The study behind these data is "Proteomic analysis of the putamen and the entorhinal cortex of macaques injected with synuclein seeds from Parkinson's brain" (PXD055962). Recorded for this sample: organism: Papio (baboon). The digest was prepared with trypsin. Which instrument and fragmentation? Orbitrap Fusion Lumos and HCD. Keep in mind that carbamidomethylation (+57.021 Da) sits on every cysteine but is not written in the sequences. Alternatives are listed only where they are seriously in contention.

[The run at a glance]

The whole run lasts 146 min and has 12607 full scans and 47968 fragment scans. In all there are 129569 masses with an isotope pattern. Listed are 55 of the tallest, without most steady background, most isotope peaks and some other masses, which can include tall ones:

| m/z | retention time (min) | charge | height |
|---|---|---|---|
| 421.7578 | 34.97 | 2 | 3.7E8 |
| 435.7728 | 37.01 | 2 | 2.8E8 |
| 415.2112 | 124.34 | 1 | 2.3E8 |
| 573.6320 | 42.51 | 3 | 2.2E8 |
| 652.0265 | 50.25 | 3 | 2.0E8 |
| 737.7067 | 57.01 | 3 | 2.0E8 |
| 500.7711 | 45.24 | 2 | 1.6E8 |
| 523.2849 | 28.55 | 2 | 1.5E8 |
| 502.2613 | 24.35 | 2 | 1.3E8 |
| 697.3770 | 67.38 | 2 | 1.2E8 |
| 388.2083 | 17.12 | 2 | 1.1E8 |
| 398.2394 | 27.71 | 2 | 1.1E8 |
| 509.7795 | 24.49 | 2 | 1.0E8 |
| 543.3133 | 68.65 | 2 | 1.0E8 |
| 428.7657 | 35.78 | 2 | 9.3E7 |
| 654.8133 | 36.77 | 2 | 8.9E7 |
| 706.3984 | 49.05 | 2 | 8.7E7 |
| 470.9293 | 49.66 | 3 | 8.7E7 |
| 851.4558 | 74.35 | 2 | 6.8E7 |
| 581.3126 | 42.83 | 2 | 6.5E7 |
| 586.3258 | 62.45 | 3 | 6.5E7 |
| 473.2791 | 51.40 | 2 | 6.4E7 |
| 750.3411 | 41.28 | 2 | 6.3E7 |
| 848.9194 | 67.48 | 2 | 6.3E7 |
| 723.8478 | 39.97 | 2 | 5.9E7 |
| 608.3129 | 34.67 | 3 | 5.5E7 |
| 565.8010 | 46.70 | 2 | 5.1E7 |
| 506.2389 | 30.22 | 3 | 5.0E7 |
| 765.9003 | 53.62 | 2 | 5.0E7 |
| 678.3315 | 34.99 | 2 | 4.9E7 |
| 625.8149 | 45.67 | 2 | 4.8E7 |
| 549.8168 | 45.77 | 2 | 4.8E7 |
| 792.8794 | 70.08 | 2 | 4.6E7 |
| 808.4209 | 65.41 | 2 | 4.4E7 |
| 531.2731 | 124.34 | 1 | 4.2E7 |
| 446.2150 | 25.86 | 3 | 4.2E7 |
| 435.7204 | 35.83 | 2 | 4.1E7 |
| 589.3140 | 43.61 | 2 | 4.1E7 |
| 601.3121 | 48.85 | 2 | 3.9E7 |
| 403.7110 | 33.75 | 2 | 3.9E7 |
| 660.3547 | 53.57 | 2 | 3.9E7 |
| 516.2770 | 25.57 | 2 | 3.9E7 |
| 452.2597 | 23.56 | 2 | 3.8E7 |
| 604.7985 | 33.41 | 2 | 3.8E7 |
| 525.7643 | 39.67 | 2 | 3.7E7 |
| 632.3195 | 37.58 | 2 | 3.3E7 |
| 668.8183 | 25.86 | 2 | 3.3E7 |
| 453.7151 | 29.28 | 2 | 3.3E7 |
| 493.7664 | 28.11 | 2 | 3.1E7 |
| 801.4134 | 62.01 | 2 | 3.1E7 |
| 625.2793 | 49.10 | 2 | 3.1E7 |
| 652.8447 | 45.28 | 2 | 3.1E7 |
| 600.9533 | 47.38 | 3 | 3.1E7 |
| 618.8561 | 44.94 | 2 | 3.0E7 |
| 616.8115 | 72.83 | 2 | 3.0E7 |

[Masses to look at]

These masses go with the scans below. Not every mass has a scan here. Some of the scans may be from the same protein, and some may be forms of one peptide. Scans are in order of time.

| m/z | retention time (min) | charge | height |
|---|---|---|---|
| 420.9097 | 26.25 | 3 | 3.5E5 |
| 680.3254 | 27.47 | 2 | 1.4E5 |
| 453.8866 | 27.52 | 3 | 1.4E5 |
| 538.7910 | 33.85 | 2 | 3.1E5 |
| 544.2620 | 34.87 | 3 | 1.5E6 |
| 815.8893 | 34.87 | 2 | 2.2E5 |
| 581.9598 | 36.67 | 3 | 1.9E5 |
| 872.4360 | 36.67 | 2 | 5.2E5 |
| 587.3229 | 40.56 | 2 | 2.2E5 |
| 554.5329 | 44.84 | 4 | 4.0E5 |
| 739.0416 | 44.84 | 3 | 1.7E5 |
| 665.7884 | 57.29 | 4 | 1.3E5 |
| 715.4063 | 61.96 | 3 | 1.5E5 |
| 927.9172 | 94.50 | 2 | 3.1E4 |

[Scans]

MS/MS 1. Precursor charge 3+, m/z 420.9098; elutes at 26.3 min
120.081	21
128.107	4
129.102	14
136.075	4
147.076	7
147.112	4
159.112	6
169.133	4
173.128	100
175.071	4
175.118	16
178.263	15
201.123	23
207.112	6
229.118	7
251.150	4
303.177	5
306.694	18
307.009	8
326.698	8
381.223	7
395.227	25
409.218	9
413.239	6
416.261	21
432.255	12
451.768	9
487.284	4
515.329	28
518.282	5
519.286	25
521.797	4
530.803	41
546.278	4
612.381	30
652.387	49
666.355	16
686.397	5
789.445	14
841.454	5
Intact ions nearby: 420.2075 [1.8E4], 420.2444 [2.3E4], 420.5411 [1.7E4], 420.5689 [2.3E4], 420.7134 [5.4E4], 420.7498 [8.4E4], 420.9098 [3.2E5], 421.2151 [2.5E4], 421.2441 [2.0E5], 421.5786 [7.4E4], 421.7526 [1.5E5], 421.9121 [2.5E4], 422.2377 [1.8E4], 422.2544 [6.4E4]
Peak annotations:
ion	m/z
y1	175.12
y2	303.18
y3	416.26
y4	515.33
y5	652.39
y5++	326.70
y6	789.45
y6++	395.23
y7++	451.77
y8++	487.28
y9++	530.80
b2	201.12
y9-H2O++	521.80
a2	173.13
internal-LH	251.15
internal-SALH	409.22
Call: TVSALHHVLQR (99%)
From: Pyridoxal kinase (RRP1B, A0A096NIL7, Papio anubis)

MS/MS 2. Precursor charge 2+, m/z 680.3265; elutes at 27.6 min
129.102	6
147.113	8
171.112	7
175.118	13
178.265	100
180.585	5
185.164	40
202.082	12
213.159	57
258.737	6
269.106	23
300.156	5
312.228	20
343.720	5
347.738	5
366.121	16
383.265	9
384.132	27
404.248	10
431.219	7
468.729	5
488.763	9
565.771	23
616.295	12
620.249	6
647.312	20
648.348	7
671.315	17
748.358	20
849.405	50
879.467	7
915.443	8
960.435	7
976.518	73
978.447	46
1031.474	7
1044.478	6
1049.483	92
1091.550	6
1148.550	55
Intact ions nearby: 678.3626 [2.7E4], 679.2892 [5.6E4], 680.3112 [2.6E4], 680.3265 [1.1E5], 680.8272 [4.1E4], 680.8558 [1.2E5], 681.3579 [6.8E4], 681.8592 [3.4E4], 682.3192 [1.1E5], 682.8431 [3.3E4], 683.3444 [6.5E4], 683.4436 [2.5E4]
Peak annotations:
ion	m/z
y1	175.12
y8	879.47
y9	976.52
y9++	488.76
y10	1091.55
b2	269.11
b3	384.13
b3-H2O	366.12
prec-H2O++	671.32
Call: HMDPPPAPVQDR (90%)
From: Microtubule associated protein 1B (MAP1B, A0A096NBM8, Papio anubis)

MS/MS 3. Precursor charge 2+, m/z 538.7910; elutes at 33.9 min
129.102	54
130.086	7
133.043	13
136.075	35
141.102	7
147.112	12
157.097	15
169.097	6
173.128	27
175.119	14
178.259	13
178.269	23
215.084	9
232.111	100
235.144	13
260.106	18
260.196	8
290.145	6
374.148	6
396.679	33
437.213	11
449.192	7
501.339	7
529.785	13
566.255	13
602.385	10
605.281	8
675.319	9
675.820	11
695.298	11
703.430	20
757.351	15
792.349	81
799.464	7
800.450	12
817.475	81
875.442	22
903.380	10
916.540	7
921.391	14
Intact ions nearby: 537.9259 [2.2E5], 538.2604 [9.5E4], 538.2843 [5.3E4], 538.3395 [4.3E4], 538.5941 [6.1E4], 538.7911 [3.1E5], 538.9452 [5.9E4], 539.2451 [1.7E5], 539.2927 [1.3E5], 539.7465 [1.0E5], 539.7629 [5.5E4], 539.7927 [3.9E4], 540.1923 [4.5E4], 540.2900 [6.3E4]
Peak annotations:
ion	m/z
y1	147.11
y2	260.20
y4	501.34
y5	602.39
y6	703.43
y7	817.48
y8	916.54
b2	260.11
b3	374.15
y1-H2O	129.10
y1-NH3	130.09
y7-H2O	799.46
y7-NH3	800.45
a1	133.04
a2	232.11
prec-H2O++	529.79
Call: CVNTTLQIK (99%)
From: Adenylyl cyclase-associated protein (A0A096N1K2, Papio anubis)
Further peaks fit a co-eluting peptide: GVEPEEFDR, charge 2, m/z 539.25; its peaks: b2 157.10, y1 175.12, y2 290.15, y3 437.21, y4 566.26, y5 695.30, y6 792.35, y7 921.39

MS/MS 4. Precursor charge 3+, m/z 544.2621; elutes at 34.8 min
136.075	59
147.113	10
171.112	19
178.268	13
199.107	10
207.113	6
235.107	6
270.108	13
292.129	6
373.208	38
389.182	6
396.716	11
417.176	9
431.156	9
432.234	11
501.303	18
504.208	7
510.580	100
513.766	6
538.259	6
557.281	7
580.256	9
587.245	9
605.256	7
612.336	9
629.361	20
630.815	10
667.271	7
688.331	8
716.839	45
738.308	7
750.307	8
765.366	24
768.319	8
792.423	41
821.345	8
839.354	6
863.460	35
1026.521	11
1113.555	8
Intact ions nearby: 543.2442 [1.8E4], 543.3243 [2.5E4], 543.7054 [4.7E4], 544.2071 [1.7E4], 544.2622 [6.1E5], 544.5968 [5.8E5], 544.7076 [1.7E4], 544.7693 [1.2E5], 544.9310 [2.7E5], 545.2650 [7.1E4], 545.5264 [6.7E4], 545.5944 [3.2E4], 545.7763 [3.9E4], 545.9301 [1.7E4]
Peak annotations:
ion	m/z
y1	147.11
y3	373.21
y4	501.30
y5	629.36
y6	792.42
y6++	396.72
y7	863.46
y7++	432.23
y8	1026.52
y8++	513.77
y9	1113.56
y9++	557.28
y10++	630.82
y11++	688.33
y12++	716.84
y13++	765.37
y13+++	510.58
b2	199.11
b6	605.26
b7	768.32
b8	839.35
y5-NH3	612.34
b6-H2O	587.25
b7-H2O	750.31
b8-H2O	821.35
a2	171.11
prec-H2O+++	538.26
internal-FS-CO	207.11
internal-FS	235.11
internal-PGD	270.11
internal-YQ	292.13
internal-PGDF	417.18
internal-PGDFS	504.21
internal-PGDFSY	667.27
immonium Y	136.08
Call: TPGDFSYAYQKPEK (99%)
From: Microtubule associated protein 1B (MAP1B, A0A096NBM8, Papio anubis)

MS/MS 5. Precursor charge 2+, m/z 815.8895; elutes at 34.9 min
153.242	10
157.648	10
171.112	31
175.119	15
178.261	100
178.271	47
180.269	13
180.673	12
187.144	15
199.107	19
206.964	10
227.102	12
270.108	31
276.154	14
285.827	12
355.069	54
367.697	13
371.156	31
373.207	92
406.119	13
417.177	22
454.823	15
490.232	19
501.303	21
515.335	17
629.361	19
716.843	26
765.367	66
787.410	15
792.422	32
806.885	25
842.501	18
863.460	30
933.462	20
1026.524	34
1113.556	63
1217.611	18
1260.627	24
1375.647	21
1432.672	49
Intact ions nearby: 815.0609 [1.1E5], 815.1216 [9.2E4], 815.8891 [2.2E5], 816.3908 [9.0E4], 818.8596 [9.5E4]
The same neutral mass as scan 4, at another charge and at about the same time. Recurring here: that scan's y4, y5, y6, y7, y8, y9, y12++ and y13++.
Peak annotations:
ion	m/z
y2	276.15
y3	373.21
y4	501.30
y5	629.36
y6	792.42
y7	863.46
y8	1026.52
y9	1113.56
y10	1260.63
y11	1375.65
y12	1432.67
y12++	716.84
y13++	765.37
b2	199.11
b4	371.16
a2	171.11
prec-H2O++	806.89
internal-PE	227.10
internal-PGD	270.11
internal-PGDF	417.18
Call: TPGDFSYAYQKPEK (99%)
From: Microtubule associated protein 1B (MAP1B, A0A096NBM8, Papio anubis)

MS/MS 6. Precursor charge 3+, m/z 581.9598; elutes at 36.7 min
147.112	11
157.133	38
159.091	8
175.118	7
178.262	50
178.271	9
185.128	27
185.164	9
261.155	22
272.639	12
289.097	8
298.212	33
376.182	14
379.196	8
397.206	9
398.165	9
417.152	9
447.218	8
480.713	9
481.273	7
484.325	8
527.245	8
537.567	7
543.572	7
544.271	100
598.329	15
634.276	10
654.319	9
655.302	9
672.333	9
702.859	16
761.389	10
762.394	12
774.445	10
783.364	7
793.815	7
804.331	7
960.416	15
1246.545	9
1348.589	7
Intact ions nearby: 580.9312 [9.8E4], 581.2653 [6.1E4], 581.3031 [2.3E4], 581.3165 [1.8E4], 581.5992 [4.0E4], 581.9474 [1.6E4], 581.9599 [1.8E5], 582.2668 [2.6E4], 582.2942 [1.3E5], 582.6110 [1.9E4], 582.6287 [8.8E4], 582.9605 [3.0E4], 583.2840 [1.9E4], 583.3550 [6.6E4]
Peak annotations:
ion	m/z
y1	147.11
y2	261.16
y3	376.18
y4	447.22
y5	544.27
y5++	272.64
y6	672.33
y8	960.42
y8++	480.71
y11	1246.55
b2	185.13
b3	298.21
y5-NH3	527.25
y6-H2O	654.32
y6-NH3	655.30
y7-NH3	783.36
a2	157.13
internal-QC	289.10
internal-PADN	398.17
internal-QCQ	417.15
Call: ALLVTASQCQQPADNK (99%)
From: Adenylyl cyclase-associated protein (A0A096N1K2, Papio anubis)

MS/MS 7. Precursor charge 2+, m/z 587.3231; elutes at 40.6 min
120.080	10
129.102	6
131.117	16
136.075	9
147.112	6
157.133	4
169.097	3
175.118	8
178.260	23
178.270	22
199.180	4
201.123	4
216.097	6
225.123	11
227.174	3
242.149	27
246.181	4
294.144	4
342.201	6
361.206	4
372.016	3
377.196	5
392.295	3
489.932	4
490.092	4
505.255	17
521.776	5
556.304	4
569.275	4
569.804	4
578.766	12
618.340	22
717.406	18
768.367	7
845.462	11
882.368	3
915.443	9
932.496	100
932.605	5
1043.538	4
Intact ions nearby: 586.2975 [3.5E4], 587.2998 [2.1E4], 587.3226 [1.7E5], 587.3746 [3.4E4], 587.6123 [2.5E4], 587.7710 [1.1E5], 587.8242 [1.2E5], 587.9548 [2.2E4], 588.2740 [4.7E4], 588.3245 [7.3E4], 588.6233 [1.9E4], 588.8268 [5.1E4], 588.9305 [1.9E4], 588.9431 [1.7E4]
Peak annotations:
ion	m/z
y1	175.12
y3	377.20
y4	505.26
y5	618.34
y6	717.41
y7	845.46
y8	932.50
b2	242.15
b5	556.30
y9-NH3	1043.54
y9-H2O++	521.78
b2-NH3	225.12
internal-QS	216.10
Call: LQSQVLQAMR (99%)
From: NADH dehydrogenase [ubiquinone] 1 alpha subcomplex assembly factor 3 (NDUFAF3, A0A096NQQ1, Papio anubis)

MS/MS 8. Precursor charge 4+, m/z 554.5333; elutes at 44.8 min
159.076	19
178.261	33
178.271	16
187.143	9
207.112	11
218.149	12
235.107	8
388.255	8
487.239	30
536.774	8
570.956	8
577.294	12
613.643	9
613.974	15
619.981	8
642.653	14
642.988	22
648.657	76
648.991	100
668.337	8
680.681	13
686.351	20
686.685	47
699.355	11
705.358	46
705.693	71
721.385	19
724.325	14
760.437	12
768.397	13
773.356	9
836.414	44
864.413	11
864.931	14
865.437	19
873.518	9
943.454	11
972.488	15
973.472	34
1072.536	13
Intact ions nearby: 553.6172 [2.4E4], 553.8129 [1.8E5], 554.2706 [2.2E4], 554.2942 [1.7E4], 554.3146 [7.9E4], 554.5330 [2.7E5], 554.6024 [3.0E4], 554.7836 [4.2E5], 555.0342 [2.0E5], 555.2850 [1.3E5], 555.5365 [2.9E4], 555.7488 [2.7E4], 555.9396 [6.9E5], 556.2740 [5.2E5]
Peak annotations:
ion	m/z
y2	218.15
y4	388.26
y7	721.39
y8	836.41
y9	973.47
y9++	487.24
y10	1072.54
y10++	536.77
y16++	864.93
y18++	972.49
y18+++	648.66
y19+++	686.35
y20+++	705.36
b2	159.08
b9-NH3	864.41
y18+++ iso1	648.99
y19+++ iso1	686.69
y20+++ iso1	705.69
y16++ iso1	865.44
Call: TGISQGHTVYVVHDGFEGLAK (99%)
From: ATP-dependent 6-phosphofructokinase (PFKL, A0A096NIG0, Papio anubis)

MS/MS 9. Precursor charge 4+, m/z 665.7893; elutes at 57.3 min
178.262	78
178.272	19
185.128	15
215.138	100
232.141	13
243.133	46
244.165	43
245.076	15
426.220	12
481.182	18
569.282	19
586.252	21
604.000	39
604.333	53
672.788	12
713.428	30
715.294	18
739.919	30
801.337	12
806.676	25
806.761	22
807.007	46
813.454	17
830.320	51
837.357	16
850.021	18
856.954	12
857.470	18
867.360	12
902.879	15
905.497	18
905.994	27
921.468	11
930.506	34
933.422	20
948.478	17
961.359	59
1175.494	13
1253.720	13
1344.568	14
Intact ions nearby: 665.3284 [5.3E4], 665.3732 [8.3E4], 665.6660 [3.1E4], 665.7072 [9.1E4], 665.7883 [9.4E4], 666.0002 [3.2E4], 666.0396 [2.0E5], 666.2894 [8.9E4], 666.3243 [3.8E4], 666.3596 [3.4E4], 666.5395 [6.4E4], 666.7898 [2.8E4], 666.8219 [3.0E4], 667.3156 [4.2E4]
Peak annotations:
ion	m/z
y2	232.14
y4	426.22
y5	586.25
y6	715.29
y7	830.32
y8	961.36
y8++	481.18
y10	1175.49
y20+++	806.68
b2	243.13
a2	215.14
y20+++ iso1	807.01
Call: LEDEEQLAHQYETIMDECGHGR (90%)
From: Synaptic vesicle glycoprotein 2B (SV2B, A0A8I5NDE7, Papio anubis)

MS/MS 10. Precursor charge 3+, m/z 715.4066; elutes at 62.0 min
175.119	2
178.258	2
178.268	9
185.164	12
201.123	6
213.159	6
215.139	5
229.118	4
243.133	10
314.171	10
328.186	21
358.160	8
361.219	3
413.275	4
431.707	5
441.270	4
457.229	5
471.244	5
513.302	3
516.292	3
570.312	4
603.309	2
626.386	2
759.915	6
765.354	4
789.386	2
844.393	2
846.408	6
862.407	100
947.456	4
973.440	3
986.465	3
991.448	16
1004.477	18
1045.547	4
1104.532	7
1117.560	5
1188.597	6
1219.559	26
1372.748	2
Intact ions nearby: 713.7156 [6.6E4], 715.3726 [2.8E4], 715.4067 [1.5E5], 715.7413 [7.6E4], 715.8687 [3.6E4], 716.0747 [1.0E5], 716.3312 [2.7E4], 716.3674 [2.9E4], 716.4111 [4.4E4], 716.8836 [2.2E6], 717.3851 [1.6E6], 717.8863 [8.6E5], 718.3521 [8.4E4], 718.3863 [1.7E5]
Peak annotations:
ion	m/z
y16++	759.92
b2	201.12
b6	513.30
b7	626.39
Call: VTGAALIPPPGGTSLKPLGQAAQ (60%); else anything else (40%)
From: NADH dehydrogenase [ubiquinone] 1 alpha subcomplex assembly factor 3 (NDUFAF3, A0A096NQQ1, Papio anubis), if the peptide is right
Further peaks fit a co-eluting peptide: LEALGTGWEELGR, charge 2, m/z 715.87; its peaks: y1 175.12, b2 243.13, b3 314.17, y5 603.31, y6 789.39, y7 846.41, y8 947.46, y9 1004.48, y10 1117.56, y11 1188.60

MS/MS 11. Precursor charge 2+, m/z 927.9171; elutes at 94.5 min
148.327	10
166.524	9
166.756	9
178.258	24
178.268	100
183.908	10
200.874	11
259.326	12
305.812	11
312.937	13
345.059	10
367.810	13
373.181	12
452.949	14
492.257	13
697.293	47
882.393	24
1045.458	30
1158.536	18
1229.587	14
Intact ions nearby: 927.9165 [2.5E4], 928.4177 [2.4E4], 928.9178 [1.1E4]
Peak annotations:
ion	m/z
y4	492.26
y7	882.39
y8	1045.46
y9	1158.54
y10	1229.59
b6	697.29
Call: (pyro)-QVWDNALYCVMGPYR (90%)
From: Synaptic vesicle glycoprotein 2B (SV2B, A0A8I5NDE7, Papio anubis)

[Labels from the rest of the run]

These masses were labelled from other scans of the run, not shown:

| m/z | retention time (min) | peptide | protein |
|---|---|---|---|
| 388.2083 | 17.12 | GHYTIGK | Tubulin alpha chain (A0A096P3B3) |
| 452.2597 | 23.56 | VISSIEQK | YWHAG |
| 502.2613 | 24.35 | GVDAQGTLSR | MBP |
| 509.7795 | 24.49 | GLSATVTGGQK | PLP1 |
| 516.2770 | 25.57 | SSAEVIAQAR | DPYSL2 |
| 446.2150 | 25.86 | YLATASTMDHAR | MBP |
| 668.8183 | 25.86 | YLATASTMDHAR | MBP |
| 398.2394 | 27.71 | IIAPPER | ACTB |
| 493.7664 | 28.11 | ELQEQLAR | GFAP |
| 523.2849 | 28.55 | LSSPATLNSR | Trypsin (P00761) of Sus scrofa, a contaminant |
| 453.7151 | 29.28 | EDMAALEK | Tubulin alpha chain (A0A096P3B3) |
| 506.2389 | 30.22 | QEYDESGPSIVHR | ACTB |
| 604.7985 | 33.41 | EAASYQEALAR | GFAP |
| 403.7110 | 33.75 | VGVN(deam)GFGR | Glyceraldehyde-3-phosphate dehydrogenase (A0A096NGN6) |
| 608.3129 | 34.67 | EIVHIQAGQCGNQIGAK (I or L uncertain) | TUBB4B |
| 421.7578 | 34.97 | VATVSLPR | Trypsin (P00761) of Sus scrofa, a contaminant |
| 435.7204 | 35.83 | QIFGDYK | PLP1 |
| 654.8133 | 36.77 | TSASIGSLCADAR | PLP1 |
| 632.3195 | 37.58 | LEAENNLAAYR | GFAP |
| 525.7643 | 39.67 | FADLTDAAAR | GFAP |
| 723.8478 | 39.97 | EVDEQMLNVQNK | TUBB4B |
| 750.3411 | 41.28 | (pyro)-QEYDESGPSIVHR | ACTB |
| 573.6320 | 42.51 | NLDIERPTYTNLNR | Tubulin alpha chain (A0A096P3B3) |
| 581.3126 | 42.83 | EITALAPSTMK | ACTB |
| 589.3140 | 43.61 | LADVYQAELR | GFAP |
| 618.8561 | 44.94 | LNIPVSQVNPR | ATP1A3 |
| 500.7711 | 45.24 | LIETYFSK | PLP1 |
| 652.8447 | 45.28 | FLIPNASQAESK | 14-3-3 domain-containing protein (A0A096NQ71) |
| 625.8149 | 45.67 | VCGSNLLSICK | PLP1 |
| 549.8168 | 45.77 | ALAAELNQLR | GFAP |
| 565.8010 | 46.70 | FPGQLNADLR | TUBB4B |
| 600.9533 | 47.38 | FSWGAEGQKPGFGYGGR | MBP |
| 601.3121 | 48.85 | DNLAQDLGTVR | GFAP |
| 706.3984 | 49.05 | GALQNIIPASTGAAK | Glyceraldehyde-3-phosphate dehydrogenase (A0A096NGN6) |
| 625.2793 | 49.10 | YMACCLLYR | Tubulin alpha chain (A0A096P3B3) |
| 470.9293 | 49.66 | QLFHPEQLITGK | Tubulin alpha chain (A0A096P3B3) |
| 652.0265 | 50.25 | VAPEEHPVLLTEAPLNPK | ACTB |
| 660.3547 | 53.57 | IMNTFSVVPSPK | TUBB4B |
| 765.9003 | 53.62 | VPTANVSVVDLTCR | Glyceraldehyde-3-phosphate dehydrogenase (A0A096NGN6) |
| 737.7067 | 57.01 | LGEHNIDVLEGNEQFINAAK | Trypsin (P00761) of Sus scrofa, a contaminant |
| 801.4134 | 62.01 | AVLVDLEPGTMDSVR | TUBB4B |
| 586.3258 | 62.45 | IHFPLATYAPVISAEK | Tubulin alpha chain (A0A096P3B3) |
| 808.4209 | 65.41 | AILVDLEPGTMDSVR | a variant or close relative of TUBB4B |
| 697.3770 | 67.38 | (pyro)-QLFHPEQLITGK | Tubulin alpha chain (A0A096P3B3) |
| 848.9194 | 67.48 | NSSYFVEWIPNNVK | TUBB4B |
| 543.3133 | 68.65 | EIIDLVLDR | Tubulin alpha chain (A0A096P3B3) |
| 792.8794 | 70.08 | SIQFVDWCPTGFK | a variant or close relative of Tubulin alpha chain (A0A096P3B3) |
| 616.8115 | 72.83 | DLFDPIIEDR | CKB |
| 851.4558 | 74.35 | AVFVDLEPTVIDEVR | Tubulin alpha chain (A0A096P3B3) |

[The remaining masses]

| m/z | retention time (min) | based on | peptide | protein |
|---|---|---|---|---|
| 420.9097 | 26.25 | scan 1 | TVSALHHVLQR | RRP1B |
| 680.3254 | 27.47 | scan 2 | HMDPPPAPVQDR | MAP1B |
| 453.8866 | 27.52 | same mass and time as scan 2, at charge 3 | HMDPPPAPVQDR | MAP1B |
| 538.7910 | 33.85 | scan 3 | CVNTTLQIK | Adenylyl cyclase-associated protein (A0A096N1K2) |
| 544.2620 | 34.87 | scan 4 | TPGDFSYAYQKPEK | MAP1B |
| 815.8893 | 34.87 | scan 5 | TPGDFSYAYQKPEK | MAP1B |
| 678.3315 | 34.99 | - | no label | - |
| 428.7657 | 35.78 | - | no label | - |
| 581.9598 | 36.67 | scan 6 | ALLVTASQCQQPADNK | Adenylyl cyclase-associated protein (A0A096N1K2) |
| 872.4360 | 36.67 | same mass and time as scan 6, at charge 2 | ALLVTASQCQQPADNK | Adenylyl cyclase-associated protein (A0A096N1K2) |
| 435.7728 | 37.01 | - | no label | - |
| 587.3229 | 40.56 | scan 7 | LQSQVLQAMR | NDUFAF3 |
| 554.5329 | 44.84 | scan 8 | TGISQGHTVYVVHDGFEGLAK | PFKL |
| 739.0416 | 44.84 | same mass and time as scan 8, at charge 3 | TGISQGHTVYVVHDGFEGLAK | PFKL |
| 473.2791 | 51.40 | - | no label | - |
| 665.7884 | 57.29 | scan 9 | LEDEEQLAHQYETIMDECGHGR | SV2B |
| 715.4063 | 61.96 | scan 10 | VTGAALIPPPGGTSLKPLGQAAQ (uncertain) | NDUFAF3, if the peptide is right |
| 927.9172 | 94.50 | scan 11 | (pyro)-QVWDNALYCVMGPYR | SV2B |
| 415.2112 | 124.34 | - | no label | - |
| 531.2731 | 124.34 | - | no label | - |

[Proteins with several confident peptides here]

- Scans 2, 4 and 5: 2 peptides of Microtubule associated protein 1B (MAP1B, A0A096NBM8, Papio anubis). These scans cover residues 1980-1993 and 2313-2324 of its 2584 residues.
- Scans 3 and 6: 2 peptides of Adenylyl cyclase-associated protein (A0A096N1K2, Papio anubis). These scans cover residues 85-100 and 315-323 of its 434 residues.
- Scans 9 and 11: 2 peptides of Synaptic vesicle glycoprotein 2B (SV2B, A0A8I5NDE7, Papio anubis). These scans cover residues 104-125 and 392-406 of its 650 residues.